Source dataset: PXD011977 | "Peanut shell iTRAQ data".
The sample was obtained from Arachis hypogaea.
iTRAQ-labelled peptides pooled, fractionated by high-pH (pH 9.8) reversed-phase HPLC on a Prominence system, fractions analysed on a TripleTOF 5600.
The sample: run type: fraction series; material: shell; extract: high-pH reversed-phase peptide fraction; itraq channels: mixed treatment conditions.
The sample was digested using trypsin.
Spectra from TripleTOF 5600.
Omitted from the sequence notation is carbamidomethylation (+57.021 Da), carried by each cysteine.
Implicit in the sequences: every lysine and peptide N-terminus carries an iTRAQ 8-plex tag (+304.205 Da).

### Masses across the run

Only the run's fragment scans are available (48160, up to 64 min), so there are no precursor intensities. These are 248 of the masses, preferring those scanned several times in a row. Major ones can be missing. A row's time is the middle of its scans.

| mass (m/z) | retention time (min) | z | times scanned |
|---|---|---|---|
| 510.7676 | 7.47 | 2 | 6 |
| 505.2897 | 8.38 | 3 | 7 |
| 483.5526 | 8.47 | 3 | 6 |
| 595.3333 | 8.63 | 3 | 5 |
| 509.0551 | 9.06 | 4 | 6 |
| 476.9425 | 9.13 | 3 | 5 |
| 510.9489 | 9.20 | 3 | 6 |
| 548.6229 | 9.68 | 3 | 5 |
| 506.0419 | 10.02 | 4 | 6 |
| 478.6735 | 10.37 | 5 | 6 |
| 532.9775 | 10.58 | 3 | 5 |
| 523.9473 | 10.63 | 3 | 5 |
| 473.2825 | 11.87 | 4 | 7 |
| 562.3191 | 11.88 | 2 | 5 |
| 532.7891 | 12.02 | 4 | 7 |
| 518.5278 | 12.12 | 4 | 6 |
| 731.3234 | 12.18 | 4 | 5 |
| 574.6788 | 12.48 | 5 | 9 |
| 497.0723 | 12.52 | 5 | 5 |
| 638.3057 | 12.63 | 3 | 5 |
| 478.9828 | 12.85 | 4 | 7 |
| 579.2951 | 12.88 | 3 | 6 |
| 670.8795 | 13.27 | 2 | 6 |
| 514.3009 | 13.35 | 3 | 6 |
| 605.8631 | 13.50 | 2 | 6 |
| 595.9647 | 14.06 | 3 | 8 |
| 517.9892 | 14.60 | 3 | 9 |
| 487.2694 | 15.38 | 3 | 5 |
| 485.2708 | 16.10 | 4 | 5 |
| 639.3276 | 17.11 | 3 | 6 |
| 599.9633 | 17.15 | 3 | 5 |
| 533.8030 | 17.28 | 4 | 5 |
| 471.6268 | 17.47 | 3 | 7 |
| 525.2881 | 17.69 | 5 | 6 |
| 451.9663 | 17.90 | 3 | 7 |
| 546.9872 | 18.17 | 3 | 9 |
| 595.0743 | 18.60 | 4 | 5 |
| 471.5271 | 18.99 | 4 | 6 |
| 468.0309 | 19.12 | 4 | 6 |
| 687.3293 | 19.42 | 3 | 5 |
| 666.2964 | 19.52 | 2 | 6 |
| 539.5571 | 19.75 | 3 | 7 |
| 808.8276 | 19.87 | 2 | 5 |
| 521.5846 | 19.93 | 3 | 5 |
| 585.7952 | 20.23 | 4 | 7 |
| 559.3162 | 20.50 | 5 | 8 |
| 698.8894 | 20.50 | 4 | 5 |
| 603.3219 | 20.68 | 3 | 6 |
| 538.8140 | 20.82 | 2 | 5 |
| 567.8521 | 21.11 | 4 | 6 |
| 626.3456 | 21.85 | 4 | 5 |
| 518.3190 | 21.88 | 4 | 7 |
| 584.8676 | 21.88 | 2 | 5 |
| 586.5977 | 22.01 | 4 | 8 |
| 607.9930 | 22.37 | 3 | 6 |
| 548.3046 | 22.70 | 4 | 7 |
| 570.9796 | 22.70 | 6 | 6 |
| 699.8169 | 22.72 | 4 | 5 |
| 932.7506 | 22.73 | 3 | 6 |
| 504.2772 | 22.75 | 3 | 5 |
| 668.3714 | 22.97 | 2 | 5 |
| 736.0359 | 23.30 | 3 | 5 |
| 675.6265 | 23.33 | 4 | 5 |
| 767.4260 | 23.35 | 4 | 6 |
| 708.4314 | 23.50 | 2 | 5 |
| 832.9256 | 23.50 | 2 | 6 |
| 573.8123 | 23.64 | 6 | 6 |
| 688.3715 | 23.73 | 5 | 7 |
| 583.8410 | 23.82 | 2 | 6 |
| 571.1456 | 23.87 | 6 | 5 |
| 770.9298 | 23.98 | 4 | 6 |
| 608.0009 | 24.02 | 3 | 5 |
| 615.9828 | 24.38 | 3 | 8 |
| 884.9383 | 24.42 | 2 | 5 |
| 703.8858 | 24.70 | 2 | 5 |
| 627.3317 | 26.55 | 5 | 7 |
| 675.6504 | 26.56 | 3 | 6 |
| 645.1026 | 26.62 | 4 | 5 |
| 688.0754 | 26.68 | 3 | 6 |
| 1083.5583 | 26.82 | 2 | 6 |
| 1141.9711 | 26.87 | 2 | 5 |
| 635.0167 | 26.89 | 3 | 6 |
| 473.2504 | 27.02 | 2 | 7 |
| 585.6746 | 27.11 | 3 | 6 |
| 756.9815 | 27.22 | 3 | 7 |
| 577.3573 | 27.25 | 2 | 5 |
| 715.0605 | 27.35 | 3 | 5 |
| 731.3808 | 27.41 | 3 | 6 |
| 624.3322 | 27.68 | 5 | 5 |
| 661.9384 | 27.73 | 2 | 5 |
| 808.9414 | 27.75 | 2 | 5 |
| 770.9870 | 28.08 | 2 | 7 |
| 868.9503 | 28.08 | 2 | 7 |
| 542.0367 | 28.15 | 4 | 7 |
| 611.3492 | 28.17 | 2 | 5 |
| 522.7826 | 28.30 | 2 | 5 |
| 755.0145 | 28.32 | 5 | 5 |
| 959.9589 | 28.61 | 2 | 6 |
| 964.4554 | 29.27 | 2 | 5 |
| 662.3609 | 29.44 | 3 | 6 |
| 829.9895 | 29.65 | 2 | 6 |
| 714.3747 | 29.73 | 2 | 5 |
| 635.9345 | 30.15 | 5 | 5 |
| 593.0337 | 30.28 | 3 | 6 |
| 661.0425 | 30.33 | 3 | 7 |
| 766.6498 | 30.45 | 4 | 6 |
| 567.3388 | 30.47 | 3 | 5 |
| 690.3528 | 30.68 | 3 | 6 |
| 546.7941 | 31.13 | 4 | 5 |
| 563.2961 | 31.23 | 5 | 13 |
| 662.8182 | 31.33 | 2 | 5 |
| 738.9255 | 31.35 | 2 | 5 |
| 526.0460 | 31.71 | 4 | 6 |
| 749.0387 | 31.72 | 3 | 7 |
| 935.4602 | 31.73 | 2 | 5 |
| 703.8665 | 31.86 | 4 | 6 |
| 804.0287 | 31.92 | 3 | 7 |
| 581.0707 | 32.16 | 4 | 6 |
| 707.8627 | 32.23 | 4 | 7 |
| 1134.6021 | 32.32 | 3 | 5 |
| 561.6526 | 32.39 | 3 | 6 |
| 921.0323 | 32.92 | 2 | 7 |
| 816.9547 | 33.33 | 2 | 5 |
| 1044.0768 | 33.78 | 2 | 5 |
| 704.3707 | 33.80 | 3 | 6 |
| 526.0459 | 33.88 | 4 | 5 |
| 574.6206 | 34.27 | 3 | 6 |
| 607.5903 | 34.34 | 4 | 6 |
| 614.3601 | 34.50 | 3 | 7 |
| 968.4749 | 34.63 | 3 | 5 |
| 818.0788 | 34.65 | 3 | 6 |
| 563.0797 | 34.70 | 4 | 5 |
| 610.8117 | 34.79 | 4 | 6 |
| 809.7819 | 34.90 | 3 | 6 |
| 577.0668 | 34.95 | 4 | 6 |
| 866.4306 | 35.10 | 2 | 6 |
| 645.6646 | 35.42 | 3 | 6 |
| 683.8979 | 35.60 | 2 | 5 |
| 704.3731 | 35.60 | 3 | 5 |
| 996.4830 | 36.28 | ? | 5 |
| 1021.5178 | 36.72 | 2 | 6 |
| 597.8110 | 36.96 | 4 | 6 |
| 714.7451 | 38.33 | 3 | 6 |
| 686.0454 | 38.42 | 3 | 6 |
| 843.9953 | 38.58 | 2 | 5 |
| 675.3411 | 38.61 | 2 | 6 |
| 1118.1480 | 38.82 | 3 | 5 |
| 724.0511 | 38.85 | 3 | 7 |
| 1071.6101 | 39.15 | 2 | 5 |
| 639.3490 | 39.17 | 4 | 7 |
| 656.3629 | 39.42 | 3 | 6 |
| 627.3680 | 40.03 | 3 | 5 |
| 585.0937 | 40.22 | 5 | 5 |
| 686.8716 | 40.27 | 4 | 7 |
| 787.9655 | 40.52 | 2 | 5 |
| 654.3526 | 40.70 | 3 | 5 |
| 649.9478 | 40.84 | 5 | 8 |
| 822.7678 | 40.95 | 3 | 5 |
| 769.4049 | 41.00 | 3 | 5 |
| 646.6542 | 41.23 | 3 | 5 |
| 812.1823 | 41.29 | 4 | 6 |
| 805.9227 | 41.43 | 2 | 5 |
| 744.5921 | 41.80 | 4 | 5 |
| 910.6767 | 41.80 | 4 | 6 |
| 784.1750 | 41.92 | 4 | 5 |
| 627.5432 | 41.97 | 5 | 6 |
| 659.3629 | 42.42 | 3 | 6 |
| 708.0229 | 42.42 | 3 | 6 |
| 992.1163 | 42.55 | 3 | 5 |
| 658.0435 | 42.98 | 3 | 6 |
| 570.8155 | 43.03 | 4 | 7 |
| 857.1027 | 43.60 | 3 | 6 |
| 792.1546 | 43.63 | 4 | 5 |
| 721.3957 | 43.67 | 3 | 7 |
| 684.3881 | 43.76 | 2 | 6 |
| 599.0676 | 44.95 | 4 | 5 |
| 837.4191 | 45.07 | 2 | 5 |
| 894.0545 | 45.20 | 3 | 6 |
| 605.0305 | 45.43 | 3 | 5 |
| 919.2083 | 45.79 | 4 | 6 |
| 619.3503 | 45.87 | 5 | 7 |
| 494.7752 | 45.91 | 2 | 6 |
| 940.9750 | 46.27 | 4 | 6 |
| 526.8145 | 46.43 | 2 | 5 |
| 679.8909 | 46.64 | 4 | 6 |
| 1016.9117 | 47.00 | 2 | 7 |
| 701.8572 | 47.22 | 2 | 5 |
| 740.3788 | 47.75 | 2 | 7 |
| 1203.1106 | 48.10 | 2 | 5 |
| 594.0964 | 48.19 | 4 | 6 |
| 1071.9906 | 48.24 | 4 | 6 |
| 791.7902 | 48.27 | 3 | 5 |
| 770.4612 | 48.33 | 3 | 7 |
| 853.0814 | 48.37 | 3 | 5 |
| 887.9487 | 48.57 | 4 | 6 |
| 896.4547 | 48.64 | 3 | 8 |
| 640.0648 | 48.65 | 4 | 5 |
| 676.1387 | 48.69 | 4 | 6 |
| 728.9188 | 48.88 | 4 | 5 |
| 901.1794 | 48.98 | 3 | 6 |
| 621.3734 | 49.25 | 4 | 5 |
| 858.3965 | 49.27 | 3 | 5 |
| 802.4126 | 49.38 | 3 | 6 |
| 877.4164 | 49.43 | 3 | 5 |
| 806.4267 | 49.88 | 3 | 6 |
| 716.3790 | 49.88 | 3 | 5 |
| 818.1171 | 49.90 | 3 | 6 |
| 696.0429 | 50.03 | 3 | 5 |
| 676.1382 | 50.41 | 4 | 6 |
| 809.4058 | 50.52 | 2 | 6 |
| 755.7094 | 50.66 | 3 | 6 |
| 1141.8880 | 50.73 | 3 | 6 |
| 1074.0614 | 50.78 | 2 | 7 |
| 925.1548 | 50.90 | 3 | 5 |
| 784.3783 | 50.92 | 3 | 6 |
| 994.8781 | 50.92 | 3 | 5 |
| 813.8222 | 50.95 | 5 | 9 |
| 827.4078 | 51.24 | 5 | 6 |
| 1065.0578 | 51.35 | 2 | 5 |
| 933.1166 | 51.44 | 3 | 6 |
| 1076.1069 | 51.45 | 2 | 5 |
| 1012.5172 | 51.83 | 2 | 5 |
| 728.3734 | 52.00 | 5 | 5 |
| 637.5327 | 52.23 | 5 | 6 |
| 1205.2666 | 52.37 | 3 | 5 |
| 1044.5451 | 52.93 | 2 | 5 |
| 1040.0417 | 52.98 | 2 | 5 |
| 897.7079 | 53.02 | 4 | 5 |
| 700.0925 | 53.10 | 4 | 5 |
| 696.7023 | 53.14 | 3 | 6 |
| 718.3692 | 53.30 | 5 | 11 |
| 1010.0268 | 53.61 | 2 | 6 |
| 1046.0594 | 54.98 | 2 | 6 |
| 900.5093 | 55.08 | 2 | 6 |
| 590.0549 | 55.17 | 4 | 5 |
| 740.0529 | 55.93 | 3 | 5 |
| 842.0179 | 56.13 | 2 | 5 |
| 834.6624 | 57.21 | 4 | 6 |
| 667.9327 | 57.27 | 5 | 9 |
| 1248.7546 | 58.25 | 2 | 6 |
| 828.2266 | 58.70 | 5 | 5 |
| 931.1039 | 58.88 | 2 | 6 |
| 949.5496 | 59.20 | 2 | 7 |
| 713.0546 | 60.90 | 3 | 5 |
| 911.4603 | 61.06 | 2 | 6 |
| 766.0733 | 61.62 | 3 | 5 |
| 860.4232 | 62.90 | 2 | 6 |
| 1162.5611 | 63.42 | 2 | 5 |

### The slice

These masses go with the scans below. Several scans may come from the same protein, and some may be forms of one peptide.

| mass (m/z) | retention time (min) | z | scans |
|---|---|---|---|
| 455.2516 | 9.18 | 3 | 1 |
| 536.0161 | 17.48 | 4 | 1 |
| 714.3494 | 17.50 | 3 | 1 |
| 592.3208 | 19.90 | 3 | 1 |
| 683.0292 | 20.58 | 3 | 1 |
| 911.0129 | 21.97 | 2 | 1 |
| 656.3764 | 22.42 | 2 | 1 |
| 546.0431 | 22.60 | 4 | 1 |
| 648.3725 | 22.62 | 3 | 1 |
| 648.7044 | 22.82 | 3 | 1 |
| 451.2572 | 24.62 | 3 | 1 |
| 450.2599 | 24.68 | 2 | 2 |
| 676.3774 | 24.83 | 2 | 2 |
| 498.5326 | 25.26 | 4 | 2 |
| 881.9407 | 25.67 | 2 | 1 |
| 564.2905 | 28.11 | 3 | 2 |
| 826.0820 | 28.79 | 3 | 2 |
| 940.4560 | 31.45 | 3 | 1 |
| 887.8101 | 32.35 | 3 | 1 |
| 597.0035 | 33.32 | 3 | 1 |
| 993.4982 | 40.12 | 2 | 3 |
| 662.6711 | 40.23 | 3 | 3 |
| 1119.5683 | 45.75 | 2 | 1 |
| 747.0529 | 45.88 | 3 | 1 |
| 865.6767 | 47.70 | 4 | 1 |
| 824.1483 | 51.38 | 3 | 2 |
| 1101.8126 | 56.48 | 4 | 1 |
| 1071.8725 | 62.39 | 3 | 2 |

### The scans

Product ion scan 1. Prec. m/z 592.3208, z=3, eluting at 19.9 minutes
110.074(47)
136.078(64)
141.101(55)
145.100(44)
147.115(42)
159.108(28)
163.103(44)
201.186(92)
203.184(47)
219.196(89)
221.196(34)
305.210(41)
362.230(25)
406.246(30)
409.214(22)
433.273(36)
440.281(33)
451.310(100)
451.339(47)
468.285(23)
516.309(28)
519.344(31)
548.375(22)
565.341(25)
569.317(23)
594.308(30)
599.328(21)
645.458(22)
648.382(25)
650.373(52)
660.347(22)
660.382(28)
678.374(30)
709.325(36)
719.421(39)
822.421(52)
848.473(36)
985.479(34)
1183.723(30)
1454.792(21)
Candidate sequences:
- TIEAEAEFEK (high)
Fragment assignments: tag ion at 305.210; y_1+ at 451.310; b_2+ at 519.344; b_3+ at 648.382; b_4+ at 719.421; b_5+ at 848.473

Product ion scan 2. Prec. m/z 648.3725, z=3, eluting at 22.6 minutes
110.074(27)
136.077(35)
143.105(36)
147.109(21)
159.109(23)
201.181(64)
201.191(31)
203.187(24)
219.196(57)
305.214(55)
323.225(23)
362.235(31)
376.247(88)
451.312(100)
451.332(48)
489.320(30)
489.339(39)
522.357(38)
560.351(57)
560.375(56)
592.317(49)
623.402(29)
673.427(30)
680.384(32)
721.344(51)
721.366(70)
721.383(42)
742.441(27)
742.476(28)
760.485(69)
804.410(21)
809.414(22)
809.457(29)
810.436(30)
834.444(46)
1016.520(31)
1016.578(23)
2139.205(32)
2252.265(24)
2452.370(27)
Candidate sequences:
- ALALSLGSSSETAK (very high)
Fragment assignments: tag ion at 305.214; b_1+ at 376.247; y_1+ at 451.312; b_2+ at 489.339; y_2+ at 522.357; b_3+ at 560.375; y_9++ at 592.317; y_3+ at 623.402; b_5-H2O+ at 742.476; b_5+ at 760.485

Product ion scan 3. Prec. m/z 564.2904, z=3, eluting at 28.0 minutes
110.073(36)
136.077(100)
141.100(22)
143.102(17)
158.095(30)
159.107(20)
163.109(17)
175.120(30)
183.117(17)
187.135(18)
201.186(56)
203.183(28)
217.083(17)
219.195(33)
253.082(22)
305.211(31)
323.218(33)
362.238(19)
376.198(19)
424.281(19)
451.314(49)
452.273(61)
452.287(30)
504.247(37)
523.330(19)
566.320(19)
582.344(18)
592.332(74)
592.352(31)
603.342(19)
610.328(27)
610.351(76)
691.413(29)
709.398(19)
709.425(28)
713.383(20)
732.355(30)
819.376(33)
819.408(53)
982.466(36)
Candidate sequences:
- FASVYSEVQNSR (very high)
Fragment assignments: Y immonium at 136.077; y_1-NH3+ at 158.095; y_1+ at 175.120; SE internal at 217.083; y_3+ at 376.198; a_1+ at 424.281; b_1+ at 452.287; y_4+ at 504.247; b_2+ at 523.330; a_3+ at 582.344; b_3-H2O+ at 592.332; b_3+ at 610.351; b_4-H2O+ at 691.413; b_4+ at 709.425; y_6+ at 732.355; y_7+ at 819.408; y_8+ at 982.466

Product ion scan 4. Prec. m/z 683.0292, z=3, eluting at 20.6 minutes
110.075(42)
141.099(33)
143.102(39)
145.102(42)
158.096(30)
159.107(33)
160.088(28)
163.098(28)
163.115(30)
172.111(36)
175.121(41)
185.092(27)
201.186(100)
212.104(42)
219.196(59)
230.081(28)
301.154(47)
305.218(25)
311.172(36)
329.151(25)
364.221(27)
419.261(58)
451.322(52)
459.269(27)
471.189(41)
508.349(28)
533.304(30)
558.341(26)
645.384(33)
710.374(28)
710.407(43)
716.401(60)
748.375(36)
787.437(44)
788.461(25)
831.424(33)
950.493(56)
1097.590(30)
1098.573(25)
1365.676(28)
Candidate sequences:
- NNTGGTTPGGVAASVAAAAR (high)
Fragment assignments: y_1-NH3+ at 158.096; y_1+ at 175.121; PGG internal at 212.104; PGGV internal at 311.172; b_1+ at 419.261; y_5+ at 459.269; b_2+ at 533.304; y_6+ at 558.341; y_7+ at 645.384; y_8+ at 716.401; b_5+ at 748.375; y_9+ at 787.437; b_6-H2O+ at 831.424; b_7+ at 950.493; y_13+ at 1097.590

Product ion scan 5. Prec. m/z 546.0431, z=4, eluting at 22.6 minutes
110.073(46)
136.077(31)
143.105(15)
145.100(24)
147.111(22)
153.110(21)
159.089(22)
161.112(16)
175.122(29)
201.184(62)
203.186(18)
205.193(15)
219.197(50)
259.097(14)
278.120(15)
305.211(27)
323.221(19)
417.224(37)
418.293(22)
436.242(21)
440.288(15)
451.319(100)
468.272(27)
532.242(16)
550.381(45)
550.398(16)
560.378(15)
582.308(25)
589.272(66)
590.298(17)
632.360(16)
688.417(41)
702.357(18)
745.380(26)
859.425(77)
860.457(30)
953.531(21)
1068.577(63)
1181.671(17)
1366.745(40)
Candidate sequences:
- LAAQHQDIQGLLGDNQR (very high)
Fragment assignments: H immonium at 110.073; y_1+ at 175.122; y_3+ at 417.224; b_1+ at 418.293; b_6-H2O++ at 468.272; y_4+ at 532.242; b_3+ at 560.378; y_5+ at 589.272; b_4+ at 688.417; y_6+ at 702.357; b_6+ at 953.531; b_7+ at 1068.577; b_8+ at 1181.671; b_10+ at 1366.745

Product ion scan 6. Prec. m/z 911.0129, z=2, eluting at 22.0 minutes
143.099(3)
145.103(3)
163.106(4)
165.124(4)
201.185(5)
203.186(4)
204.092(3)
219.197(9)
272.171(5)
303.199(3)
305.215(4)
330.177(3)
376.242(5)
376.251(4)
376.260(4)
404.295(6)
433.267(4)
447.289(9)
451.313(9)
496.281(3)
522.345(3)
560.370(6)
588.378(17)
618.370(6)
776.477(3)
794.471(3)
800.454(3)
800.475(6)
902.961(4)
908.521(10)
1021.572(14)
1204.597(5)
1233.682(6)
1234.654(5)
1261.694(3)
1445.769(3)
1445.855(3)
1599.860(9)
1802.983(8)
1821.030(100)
Candidate sequences:
- AALSFNIPDHK (very high)
Fragment assignments: tag ion at 305.215; b_1+ at 376.251; b_2+ at 447.289; y_1+ at 451.313; b_3+ at 560.370; y_2+ at 588.378; b_5+ at 794.471; y_4+ at 800.454; b_6+ at 908.521; b_9+ at 1233.682; y_8+ at 1261.694

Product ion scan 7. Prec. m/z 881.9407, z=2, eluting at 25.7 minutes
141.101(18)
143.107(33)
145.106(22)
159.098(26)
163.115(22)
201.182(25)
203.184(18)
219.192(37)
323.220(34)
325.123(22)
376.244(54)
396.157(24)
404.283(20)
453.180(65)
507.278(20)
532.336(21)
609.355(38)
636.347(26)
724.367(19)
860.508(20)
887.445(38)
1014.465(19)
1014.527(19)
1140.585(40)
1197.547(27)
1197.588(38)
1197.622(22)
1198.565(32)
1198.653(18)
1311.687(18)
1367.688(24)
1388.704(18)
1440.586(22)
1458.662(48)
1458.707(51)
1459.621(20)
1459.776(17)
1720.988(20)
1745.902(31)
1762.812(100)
Candidate sequences:
- AMELGYTGIAYNR (high)
Fragment assignments: b_1+ at 376.244; y_5+ at 636.347; b_10+ at 1311.687

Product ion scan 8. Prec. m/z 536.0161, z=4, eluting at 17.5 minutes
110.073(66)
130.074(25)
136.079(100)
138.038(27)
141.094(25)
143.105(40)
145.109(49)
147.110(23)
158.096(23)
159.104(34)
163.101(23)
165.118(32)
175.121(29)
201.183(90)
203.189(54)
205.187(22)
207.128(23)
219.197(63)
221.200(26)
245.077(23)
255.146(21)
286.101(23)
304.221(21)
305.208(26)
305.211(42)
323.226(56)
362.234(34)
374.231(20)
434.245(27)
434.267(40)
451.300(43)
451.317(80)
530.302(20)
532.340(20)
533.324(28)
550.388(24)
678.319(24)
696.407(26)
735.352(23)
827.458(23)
Candidate sequences:
- EEN(+0.98)GYTDSIMSGTK (low)
Fragment assignments: tag ion at 305.211; y_1+ at 451.317; b_3+ at 678.319; y_4+ at 696.407; b_4+ at 735.352; y_5+ at 827.458

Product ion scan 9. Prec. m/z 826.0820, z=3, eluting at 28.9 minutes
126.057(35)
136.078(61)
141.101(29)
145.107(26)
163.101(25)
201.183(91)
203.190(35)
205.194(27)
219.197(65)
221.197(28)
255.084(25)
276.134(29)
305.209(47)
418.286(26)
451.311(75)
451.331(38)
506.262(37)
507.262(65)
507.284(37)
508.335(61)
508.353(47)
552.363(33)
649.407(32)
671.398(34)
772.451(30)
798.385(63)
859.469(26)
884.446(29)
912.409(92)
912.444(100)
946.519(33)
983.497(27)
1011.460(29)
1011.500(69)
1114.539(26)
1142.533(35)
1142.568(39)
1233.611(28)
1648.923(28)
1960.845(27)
Candidate sequences:
- SDYQNVMIFQSSTYGK (very high)
Fragment assignments: Y immonium at 136.078; tag ion at 305.209; y_1+ at 451.311; b_2+ at 507.262; y_2+ at 508.335; y_3+ at 671.398; y_4+ at 772.451; b_4+ at 798.385; y_5+ at 859.469; b_5+ at 912.444; y_6+ at 946.519; a_6+ at 983.497; b_6+ at 1011.500; a_7+ at 1114.539; b_7+ at 1142.533

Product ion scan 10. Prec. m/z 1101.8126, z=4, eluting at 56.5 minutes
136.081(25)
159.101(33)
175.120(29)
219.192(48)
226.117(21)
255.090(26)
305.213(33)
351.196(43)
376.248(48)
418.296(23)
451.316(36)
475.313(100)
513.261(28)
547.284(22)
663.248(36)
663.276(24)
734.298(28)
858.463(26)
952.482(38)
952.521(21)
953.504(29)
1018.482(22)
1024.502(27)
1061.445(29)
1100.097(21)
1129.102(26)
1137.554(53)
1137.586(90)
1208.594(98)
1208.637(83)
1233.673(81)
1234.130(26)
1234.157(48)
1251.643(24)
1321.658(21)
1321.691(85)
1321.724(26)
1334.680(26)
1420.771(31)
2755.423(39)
Candidate sequences:
- AVPEGTYDAIIVDSSDPIGPAQELFEKPFFESVAR as its M+1 isotope (moderate)
- AVPEGTYDAIIVDSSDPIGPAQ(+0.98)ELFEKPFFESVAR (very low)
The 1 Da shift has two readings: isotope or deamidation.
Fragment assignments for the first candidate: y_1+ at 175.120; GPA internal at 226.117; tag ion at 305.213; b_1+ at 376.248; b_2+ at 475.313; y_8+ at 952.482; y_16++ at 1100.097; b_8+ at 1137.586; b_9+ at 1208.594; y_19++ at 1233.673; b_10+ at 1321.691; y_21++ at 1334.680; y_22+ at 2755.423

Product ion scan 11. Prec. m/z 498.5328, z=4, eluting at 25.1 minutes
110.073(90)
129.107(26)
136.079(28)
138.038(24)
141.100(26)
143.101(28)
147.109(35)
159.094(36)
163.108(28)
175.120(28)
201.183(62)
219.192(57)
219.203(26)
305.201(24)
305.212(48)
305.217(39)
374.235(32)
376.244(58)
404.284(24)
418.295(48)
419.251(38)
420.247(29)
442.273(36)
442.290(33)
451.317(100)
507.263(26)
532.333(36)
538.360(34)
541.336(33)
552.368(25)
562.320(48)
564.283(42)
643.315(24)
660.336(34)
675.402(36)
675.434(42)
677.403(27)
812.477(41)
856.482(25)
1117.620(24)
Candidate sequences:
- AWLHVLGEDQSK (very high)
Fragment assignments: H immonium at 110.073; W immonium at 159.094; tag ion at 305.212; b_1+ at 376.244; y_1+ at 451.317; y_2+ at 538.360; b_7++ at 541.336; b_2+ at 562.320; b_3+ at 675.402; b_4+ at 812.477

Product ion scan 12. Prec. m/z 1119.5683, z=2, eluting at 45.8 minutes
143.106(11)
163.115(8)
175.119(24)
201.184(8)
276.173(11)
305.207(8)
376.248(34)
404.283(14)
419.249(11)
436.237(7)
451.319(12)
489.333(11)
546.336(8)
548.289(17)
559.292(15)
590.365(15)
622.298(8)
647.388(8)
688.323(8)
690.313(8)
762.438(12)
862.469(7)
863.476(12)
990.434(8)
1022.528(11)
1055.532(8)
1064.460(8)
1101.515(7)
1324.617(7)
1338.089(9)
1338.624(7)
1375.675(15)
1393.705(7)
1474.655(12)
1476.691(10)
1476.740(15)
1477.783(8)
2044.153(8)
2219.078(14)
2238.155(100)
Candidate sequences:
- ALTGDTPASLSSGLDELMR (high)
Fragment assignments: y_1+ at 175.119; b_1+ at 376.248; y_3+ at 419.249; b_2+ at 489.333; y_4+ at 548.289; b_5+ at 762.438; b_6+ at 863.476; y_13+ at 1375.675; y_14+ at 1476.740; precursor+ at 2238.155

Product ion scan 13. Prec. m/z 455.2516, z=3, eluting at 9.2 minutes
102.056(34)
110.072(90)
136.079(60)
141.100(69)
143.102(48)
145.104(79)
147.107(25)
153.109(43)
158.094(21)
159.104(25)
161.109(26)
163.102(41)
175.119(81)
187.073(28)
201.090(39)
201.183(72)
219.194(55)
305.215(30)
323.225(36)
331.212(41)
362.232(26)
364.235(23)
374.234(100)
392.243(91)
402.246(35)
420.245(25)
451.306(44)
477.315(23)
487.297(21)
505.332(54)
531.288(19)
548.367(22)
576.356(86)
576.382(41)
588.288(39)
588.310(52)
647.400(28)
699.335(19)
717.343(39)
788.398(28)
Candidate sequences:
- SLAAEGEAGVR (very high)
Fragment assignments: E immonium at 102.056; y_1-NH3+ at 158.094; y_1+ at 175.119; tag ion at 305.215; y_3+ at 331.212; b_1+ at 392.243; y_4+ at 402.246; b_2+ at 505.332; y_5+ at 531.288; a_3+ at 548.367; b_3+ at 576.356; y_6+ at 588.310; b_4+ at 647.400; y_7-H2O+ at 699.335; y_7+ at 717.343; y_8+ at 788.398

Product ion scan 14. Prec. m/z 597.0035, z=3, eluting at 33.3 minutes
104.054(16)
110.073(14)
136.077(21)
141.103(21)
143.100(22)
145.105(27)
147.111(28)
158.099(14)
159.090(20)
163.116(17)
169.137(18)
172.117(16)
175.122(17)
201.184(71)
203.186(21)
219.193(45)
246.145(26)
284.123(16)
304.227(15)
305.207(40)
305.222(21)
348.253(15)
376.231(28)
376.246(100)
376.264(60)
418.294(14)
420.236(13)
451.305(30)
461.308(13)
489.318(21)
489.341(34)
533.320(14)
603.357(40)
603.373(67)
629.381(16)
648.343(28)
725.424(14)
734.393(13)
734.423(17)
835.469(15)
Candidate sequences:
- ALNMTNELKF (very high)
Fragment assignments: M immonium at 104.054; a_1+ at 348.253; b_1+ at 376.246; b_2+ at 489.341; b_3+ at 603.373; b_4+ at 734.423; b_5+ at 835.469

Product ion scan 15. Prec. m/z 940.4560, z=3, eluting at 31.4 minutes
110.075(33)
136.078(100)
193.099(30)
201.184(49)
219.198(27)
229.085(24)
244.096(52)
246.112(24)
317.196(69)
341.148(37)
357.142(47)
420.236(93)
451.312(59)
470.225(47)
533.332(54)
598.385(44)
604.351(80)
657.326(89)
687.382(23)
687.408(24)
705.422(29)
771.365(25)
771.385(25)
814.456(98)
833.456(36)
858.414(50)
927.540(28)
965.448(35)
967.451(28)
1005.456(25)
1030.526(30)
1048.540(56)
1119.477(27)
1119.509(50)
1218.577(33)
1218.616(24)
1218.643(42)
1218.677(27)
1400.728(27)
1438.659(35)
Candidate sequences:
- DLATQQSLGYGYVNFSNPQDAAR (very high)
Fragment assignments: Y immonium at 136.078; y_3+ at 317.196; b_1+ at 420.236; b_2+ at 533.332; b_3+ at 604.351; y_6+ at 657.326; b_4-H2O+ at 687.408; b_4+ at 705.422; y_7+ at 771.365; b_5+ at 833.456; y_8+ at 858.414; y_9+ at 1005.456; b_7-H2O+ at 1030.526; b_7+ at 1048.540; y_10+ at 1119.509; y_11+ at 1218.577; b_9+ at 1218.677; y_13+ at 1438.659

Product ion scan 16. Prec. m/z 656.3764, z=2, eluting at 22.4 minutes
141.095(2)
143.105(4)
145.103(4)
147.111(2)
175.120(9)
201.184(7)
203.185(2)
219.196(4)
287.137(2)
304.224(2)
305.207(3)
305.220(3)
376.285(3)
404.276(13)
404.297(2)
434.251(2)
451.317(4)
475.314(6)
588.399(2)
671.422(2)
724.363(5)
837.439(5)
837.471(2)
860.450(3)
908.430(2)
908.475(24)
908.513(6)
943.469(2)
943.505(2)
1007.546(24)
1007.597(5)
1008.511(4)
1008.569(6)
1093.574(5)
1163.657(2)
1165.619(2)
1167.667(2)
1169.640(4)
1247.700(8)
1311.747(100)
Candidate sequences:
- VALTFTAER (very high)
Fragment assignments: y_1+ at 175.120; y_2-NH3+ at 287.137; tag ion at 305.207; a_1+ at 376.285; b_1+ at 404.276; b_2+ at 475.314; b_3+ at 588.399; b_4-H2O+ at 671.422; y_6+ at 724.363; y_7+ at 837.439; y_8+ at 908.475; precursor+ at 1311.747

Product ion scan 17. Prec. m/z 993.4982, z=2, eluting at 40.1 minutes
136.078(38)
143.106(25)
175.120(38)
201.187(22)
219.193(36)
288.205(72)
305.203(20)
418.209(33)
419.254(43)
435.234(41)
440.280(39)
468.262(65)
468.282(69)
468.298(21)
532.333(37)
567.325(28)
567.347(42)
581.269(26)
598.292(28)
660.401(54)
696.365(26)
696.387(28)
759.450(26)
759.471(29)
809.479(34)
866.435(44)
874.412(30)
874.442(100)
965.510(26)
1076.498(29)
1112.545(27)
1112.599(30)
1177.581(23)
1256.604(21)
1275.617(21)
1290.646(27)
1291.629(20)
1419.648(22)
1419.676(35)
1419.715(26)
Candidate sequences:
- YVELTSDYIYPYR (very high)
Fragment assignments: Y immonium at 136.078; y_1+ at 175.120; y_3-NH3+ at 418.209; y_3+ at 435.234; a_1+ at 440.280; b_1+ at 468.282; b_2+ at 567.347; y_4-NH3+ at 581.269; y_4+ at 598.292; b_3+ at 696.387; b_4+ at 809.479; y_6+ at 874.442; y_8+ at 1076.498; b_7+ at 1112.599; b_8+ at 1275.617; y_10+ at 1290.646; y_11+ at 1419.676

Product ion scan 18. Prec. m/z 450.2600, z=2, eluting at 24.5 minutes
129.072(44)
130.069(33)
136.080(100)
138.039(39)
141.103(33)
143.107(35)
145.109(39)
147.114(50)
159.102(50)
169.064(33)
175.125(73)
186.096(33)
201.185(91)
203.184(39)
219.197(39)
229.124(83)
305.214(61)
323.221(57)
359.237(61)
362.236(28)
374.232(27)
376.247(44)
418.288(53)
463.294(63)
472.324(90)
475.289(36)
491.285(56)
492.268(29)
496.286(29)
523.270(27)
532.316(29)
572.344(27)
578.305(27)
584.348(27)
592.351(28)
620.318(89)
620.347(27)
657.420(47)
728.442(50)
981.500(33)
Candidate sequences: not identified

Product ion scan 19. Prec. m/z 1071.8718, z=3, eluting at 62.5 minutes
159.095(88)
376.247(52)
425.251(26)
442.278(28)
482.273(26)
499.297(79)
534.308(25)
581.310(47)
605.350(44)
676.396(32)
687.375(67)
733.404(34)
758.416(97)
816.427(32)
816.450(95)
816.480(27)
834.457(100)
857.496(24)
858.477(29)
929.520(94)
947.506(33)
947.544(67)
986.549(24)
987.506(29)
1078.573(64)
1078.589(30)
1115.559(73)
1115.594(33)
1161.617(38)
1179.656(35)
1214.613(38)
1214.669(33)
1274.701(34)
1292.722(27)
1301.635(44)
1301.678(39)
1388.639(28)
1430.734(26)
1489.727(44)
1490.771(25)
Candidate sequences:
- ASAAAGTIMTLSSWATSSVEEVASTGPGIR as its M+1 isotope (moderate)
- AASAAGTIMTLSSWATSSVEEVASTGPGIR as its M+1 isotope (very low)
More than one peptide fits the precursor and some of the fragments.
Fragment assignments for the first candidate: W immonium at 159.095; b_1+ at 376.247; y_4-NH3+ at 425.251; y_4+ at 442.278; y_5-NH3+ at 482.273; y_5+ at 499.297; b_4+ at 605.350; b_5+ at 676.396; y_7+ at 687.375; b_6+ at 733.404; y_8+ at 758.416; b_7-H2O+ at 816.450; b_7+ at 834.457; y_9+ at 857.496; b_8-H2O+ at 929.520; b_8+ at 947.544; b_9+ at 1078.589; y_11+ at 1115.559; b_10-H2O+ at 1161.617; b_10+ at 1179.656; b_11-H2O+ at 1274.701; b_11+ at 1292.722; y_13+ at 1301.678; y_15+ at 1489.727

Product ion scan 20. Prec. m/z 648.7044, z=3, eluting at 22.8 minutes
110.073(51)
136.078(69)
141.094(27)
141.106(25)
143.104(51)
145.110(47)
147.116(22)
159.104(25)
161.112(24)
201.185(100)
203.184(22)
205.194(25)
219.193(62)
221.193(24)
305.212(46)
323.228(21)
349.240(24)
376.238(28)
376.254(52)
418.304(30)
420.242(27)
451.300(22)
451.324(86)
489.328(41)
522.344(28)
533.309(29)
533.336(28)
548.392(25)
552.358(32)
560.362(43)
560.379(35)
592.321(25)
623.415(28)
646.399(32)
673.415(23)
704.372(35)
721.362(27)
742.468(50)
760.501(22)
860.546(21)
Candidate sequences:
- ALALSLGSSSETAK as its M+1 isotope (very high)
Fragment assignments: b_1+ at 376.254; y_5++ at 420.242; y_1+ at 451.324; b_2+ at 489.328; b_3+ at 560.379; y_9++ at 592.321; y_3+ at 623.415; b_5-H2O+ at 742.468; b_5+ at 760.501

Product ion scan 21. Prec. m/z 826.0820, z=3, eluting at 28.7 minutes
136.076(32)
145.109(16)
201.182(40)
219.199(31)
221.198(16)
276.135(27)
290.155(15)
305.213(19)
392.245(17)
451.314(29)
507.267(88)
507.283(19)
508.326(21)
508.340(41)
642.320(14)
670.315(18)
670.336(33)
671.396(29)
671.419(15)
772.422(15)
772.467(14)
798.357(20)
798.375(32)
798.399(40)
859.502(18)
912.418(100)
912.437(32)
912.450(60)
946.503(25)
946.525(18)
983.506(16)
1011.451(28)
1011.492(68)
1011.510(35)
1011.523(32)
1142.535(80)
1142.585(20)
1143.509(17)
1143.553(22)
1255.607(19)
The same precursor as scan 9 and at about the same time. Shared peaks include scan 9's b_4+, b_5+, b_6+, b_7+, y_1+, y_2+, y_3+ and y_6+.
Candidate sequences:
- SDYQNVMIFQSSTYGK (very high)
Fragment assignments: Y immonium at 136.076; FQ internal at 276.135; tag ion at 305.213; b_1+ at 392.245; y_1+ at 451.314; b_2+ at 507.267; y_2+ at 508.340; b_3+ at 670.336; y_3+ at 671.396; b_4+ at 798.399; b_5+ at 912.437; y_6+ at 946.525; a_6+ at 983.506; b_6+ at 1011.510; b_7+ at 1142.535; b_8+ at 1255.607

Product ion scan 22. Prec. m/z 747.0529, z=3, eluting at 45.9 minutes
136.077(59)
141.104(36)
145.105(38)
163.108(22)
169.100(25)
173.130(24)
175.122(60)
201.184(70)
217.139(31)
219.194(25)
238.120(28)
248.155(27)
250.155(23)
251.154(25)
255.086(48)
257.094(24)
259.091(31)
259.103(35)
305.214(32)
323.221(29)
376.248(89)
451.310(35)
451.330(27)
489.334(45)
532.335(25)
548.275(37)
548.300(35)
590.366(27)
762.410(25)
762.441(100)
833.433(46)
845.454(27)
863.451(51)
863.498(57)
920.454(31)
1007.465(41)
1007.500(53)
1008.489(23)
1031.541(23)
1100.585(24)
Candidate sequences:
- ALTGDTPASLSSGLDELMR as its M+1 isotope (high)
Fragment assignments: y_1+ at 175.122; tag ion at 305.214; b_1+ at 376.248; b_2+ at 489.334; b_5+ at 762.441; y_7+ at 833.433; b_6-H2O+ at 845.454; y_8+ at 920.454; y_9+ at 1007.465; b_9-H2O+ at 1100.585

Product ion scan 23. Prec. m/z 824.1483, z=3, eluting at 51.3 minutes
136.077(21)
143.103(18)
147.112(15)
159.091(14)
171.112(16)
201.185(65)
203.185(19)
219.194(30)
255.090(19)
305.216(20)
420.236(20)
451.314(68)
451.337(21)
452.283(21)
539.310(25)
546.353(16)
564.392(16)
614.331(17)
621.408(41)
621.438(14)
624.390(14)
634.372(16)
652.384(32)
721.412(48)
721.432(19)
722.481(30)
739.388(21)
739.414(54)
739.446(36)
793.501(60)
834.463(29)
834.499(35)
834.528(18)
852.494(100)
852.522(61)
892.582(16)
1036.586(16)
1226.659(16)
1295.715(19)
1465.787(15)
Candidate sequences:
- FSLSIPSTTGLGLVATGLK (very high)
Fragment assignments: GL internal at 171.112; y_1+ at 451.314; b_1+ at 452.283; b_2+ at 539.310; y_2+ at 564.392; a_3+ at 624.390; b_3+ at 652.384; b_4-H2O+ at 721.412; y_4+ at 722.481; y_5+ at 793.501; b_5-H2O+ at 834.499; b_5+ at 852.522; y_6+ at 892.582; b_7+ at 1036.586; b_10+ at 1295.715

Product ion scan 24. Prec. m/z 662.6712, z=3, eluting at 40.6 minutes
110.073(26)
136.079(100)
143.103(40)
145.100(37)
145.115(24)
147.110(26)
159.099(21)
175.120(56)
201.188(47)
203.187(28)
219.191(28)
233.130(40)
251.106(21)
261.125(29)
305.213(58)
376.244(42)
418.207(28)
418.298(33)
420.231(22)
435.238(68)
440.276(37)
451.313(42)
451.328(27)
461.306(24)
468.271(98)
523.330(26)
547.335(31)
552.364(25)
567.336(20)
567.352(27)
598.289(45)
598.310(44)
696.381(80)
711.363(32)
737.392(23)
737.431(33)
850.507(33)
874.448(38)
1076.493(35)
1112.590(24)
Same neutral mass as scan 17, at another charge. Recurring here: scan 17's b_2+, b_3+, b_7+, y_1+, y_3+, y_4+, y_6+ and y_8+.
Candidate sequences:
- YVELTSDYIYPYR (very high)
Fragment assignments: y_1+ at 175.120; tag ion at 305.213; y_3-NH3+ at 418.207; y_3+ at 435.238; a_1+ at 440.276; b_1+ at 468.271; b_2+ at 567.352; y_4+ at 598.289; b_3+ at 696.381; y_6+ at 874.448; y_8+ at 1076.493; b_7+ at 1112.590

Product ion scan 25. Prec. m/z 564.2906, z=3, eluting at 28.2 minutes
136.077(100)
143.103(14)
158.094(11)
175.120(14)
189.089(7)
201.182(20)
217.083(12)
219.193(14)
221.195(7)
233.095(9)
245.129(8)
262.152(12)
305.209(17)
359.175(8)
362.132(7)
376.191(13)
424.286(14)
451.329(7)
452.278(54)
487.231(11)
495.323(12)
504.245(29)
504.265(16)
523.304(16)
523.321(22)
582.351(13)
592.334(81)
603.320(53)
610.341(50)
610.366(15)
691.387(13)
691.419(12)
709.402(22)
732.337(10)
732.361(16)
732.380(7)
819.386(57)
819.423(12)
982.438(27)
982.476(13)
Same precursor as scan 3 and at about the same time. The peaks in common include that scan's b_1+, b_2+, b_3+, y_1+, y_3+, y_4+, y_6+ and y_8+.
Candidate sequences:
- FASVYSEVQNSR (very high)
Fragment assignments: Y immonium at 136.077; y_1-NH3+ at 158.094; y_1+ at 175.120; SE internal at 217.083; y_2-NH3+ at 245.129; y_2+ at 262.152; y_3+ at 376.191; a_1+ at 424.286; b_1+ at 452.278; y_4-NH3+ at 487.231; a_2+ at 495.323; y_4+ at 504.245; b_2+ at 523.321; a_3+ at 582.351; b_3-H2O+ at 592.334; y_5+ at 603.320; b_3+ at 610.341; b_4-H2O+ at 691.419; y_6+ at 732.361; y_7+ at 819.386; y_8+ at 982.476

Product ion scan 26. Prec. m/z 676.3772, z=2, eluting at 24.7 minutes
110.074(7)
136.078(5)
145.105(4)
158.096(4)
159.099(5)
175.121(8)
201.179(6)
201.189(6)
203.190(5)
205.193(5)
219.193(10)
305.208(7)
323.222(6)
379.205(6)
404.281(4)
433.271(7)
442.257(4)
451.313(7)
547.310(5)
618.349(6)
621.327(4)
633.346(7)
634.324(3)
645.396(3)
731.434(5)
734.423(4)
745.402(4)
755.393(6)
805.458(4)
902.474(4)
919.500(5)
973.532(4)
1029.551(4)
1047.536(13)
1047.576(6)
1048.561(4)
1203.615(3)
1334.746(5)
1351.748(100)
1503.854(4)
Candidate sequences:
- QNALLEFGR (very high)
Fragment assignments: y_1+ at 175.121; y_3+ at 379.205; b_1+ at 433.271; b_2+ at 547.310; b_3+ at 618.349; y_5+ at 621.327; b_4+ at 731.434; y_6+ at 734.423; y_7+ at 805.458; y_8-NH3+ at 902.474; y_8+ at 919.500

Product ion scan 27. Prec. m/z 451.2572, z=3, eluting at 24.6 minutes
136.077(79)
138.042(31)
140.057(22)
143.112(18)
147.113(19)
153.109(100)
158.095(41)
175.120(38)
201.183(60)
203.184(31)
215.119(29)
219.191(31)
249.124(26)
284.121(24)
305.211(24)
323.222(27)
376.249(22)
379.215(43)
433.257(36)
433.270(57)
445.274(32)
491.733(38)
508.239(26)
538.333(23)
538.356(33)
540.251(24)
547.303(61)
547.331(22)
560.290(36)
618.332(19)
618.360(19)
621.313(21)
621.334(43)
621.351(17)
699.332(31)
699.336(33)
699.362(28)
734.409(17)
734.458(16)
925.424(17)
Same neutral mass as scan 26, at another charge and at about the same time. Shared peaks include that scan's b_1+, b_2+, b_3+, y_1+, y_3+, y_5+ and y_6+.
Candidate sequences:
- QNALLEFGR (very high)
Fragment assignments: y_1-NH3+ at 158.095; y_1+ at 175.120; tag ion at 305.211; y_3+ at 379.215; b_1+ at 433.270; b_2+ at 547.303; b_3+ at 618.360; y_5+ at 621.334; y_6+ at 734.409

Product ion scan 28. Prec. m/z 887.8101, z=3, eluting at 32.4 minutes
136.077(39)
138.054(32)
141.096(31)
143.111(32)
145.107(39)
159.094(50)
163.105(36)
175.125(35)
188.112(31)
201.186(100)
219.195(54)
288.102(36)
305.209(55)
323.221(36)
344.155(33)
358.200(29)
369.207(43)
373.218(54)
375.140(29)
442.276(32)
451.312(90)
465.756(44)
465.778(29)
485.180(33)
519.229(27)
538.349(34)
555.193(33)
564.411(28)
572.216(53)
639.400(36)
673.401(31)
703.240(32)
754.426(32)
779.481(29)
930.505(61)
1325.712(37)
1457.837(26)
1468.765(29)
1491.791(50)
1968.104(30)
Candidate sequences:
- AWRPN(+0.98)SLITLSAEYDSTK (low)
Fragment assignments: Y immonium at 136.077; W immonium at 159.094; tag ion at 305.209; y_4-NH3++ at 369.207; y_1+ at 451.312; b_5++ at 465.756; y_3+ at 639.400; y_4+ at 754.426; b_5+ at 930.505; b_10+ at 1457.837

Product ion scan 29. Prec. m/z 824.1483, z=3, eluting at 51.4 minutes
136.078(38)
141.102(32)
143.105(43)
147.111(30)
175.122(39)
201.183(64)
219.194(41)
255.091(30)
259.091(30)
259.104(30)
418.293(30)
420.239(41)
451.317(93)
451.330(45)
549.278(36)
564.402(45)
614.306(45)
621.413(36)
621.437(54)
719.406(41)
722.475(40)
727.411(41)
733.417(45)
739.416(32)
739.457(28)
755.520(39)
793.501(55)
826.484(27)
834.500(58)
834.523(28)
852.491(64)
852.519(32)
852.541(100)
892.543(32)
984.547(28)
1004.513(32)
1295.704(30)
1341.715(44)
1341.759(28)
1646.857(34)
The same precursor as scan 23 and at about the same time. The peaks in common include scan 23's b_5+, b_10+, y_1+, y_2+, y_4+ and y_5+.
Candidate sequences:
- FSLSIPSTTGLGLVATGLK (high)
Fragment assignments: y_1+ at 451.317; y_2+ at 564.402; y_3+ at 621.413; y_4+ at 722.475; b_4+ at 739.416; y_5+ at 793.501; b_5-H2O+ at 834.500; b_5+ at 852.519; b_10+ at 1295.704

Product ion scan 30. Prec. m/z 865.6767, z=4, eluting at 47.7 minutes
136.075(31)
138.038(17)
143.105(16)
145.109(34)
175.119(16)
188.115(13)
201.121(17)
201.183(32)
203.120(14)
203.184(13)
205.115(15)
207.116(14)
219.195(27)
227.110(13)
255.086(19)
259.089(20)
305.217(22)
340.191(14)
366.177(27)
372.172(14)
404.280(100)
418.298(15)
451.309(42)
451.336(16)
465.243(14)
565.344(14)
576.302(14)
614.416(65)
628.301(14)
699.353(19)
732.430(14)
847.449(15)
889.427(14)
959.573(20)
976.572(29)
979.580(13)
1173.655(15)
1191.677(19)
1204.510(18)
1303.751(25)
Candidate sequences: unassigned

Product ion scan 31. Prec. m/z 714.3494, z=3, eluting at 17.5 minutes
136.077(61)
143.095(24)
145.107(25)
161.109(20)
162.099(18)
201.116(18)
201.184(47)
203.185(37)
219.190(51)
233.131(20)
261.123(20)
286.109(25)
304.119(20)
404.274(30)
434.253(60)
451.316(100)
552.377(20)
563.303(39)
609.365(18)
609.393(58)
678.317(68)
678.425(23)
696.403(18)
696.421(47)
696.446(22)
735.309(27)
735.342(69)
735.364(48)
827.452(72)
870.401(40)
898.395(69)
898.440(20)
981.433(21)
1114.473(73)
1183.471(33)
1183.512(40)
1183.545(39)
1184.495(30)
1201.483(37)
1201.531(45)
Candidate sequences:
- EEN(+0.98)GYTDSIMSGTK (very high)
Fragment assignments: Y immonium at 136.077; b_1+ at 434.253; y_1+ at 451.316; y_2+ at 552.377; b_2+ at 563.303; y_3+ at 609.393; b_3+ at 678.317; y_4+ at 696.421; b_4+ at 735.342; y_5+ at 827.452; b_5+ at 898.395; b_6-H2O+ at 981.433; b_7+ at 1114.473; b_8-H2O+ at 1183.512; b_8-NH3+ at 1184.495; b_8+ at 1201.531

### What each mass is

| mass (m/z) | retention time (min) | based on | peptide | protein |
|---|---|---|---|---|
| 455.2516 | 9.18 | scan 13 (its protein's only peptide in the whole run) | SLAAEGEAGVR | (S)-2-hydroxy-acid oxidase (A0A445CHH2) (rests on one peptide) |
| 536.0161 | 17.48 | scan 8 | EEN(+0.98)GYTDSIMSGTK (uncertain) | Prolyl endopeptidase (A0A444XV98), if the peptide is right |
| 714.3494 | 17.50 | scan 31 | EEN(+0.98)GYTDSIMSGTK | Prolyl endopeptidase (A0A444XV98) |
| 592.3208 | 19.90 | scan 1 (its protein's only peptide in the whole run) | TIEAEAEFEK | Major facilitator superfamily (MFS) profile domain-containing protein (A0A445BPY8) (rests on one peptide) |
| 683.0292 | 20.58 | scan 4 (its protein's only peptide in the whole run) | NNTGGTTPGGVAASVAAAAR | Late embryogenesis abundant protein (N1NKG9) (rests on one peptide) |
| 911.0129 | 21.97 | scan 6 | AALSFNIPDHK | Mitochondrial outer membrane protein porin (A0A445ENH5) |
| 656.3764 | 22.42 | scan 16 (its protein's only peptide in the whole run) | VALTFTAER | C2 domain-containing protein (A0A445ADP2) (rests on one peptide) |
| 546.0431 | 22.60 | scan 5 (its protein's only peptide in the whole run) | LAAQHQDIQGLLGDNQR | Protein FLX-like 1 (A0A445CET0) (rests on one peptide) |
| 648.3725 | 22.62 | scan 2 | ALALSLGSSSETAK | HECT-type E3 ubiquitin transferase (A0A444ZT46) |
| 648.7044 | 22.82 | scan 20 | ALALSLGSSSETAK as its M+1 isotope | HECT-type E3 ubiquitin transferase (A0A444ZT46) |
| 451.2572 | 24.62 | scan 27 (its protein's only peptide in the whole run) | QNALLEFGR | Cysteine proteinase inhibitor (A0A445C0E0) (rests on one peptide) |
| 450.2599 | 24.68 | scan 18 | unknown | - |
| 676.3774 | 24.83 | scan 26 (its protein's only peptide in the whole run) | QNALLEFGR | Cysteine proteinase inhibitor (A0A445C0E0) (rests on one peptide) |
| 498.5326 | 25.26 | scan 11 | AWLHVLGEDQSK | Prolyl endopeptidase (A0A444XV98) |
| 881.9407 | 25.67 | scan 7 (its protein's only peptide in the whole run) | AMELGYTGIAYNR | Uncharacterized protein (A0A445E103) (rests on one peptide) |
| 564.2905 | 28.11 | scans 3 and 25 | FASVYSEVQNSR | Phosphofructokinase domain-containing protein (A0A445AXV1) |
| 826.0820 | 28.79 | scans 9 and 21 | SDYQNVMIFQSSTYGK | spermidine synthase (A0A445D8G8) |
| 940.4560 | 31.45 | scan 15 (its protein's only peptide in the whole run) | DLATQQSLGYGYVNFSNPQDAAR | Polyadenylate-binding protein (A0A445BS64) (rests on one peptide) |
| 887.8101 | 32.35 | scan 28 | AWRPN(+0.98)SLITLSAEYDSTK (uncertain) | Mitochondrial outer membrane protein porin (A0A445ENH5), if the peptide is right |
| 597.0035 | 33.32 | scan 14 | ALNMTNELKF | Prolyl endopeptidase (A0A444XV98) |
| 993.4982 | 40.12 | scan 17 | YVELTSDYIYPYR | Phosphofructokinase domain-containing protein (A0A445AXV1) |
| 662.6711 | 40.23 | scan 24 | YVELTSDYIYPYR | Phosphofructokinase domain-containing protein (A0A445AXV1) |
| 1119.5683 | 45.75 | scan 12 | ALTGDTPASLSSGLDELMR | HECT-type E3 ubiquitin transferase (A0A444ZT46) |
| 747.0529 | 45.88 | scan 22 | ALTGDTPASLSSGLDELMR as its M+1 isotope | HECT-type E3 ubiquitin transferase (A0A444ZT46) |
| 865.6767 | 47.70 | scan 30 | unknown | - |
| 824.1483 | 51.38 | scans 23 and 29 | FSLSIPSTTGLGLVATGLK | Mitochondrial outer membrane protein porin (A0A445ENH5) |
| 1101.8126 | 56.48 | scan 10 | AVPEGTYDAIIVDSSDPIGPAQELFEKPFFESVAR as its M+1 isotope (uncertain) | spermidine synthase (A0A445D8G8) |
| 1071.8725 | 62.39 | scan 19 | ASAAAGTIMTLSSWATSSVEEVASTGPGIR as its M+1 isotope (uncertain) | - |

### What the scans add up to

- Scans 2, 12, 20 and 22: 2 peptides of HECT-type E3 ubiquitin transferase (Ahy_B03g062033, A0A444ZT46). These scans cover residues 645-663 and 1355-1368 of its 3776 residues.
- Scans 3, 17, 24 and 25: 2 peptides of Phosphofructokinase domain-containing protein (Ahy_B01g056073, A0A445AXV1). These scans cover residues 25-36 and 146-158 of its 477 residues.
- Scans 6, 23 and 29: 2 peptides of Mitochondrial outer membrane protein porin (Ahy_A01g001510, A0A445ENH5). These scans cover residues 29-47 and 92-102 of its 277 residues. Scan 28 may belong here too.
- Scans 9, 10 and 21: 2 peptides of spermidine synthase (Ahy_A05g025310, A0A445D8G8). These scans cover residues 75-90 and 191-225 of its 355 residues.
- Scans 11, 14 and 31: 3 peptides of Prolyl endopeptidase (Ahy_B09g099617, A0A444XV98). These scans cover residues 112-125, 283-294 and 767-776 of its 776 residues. Scan 8 may belong here too.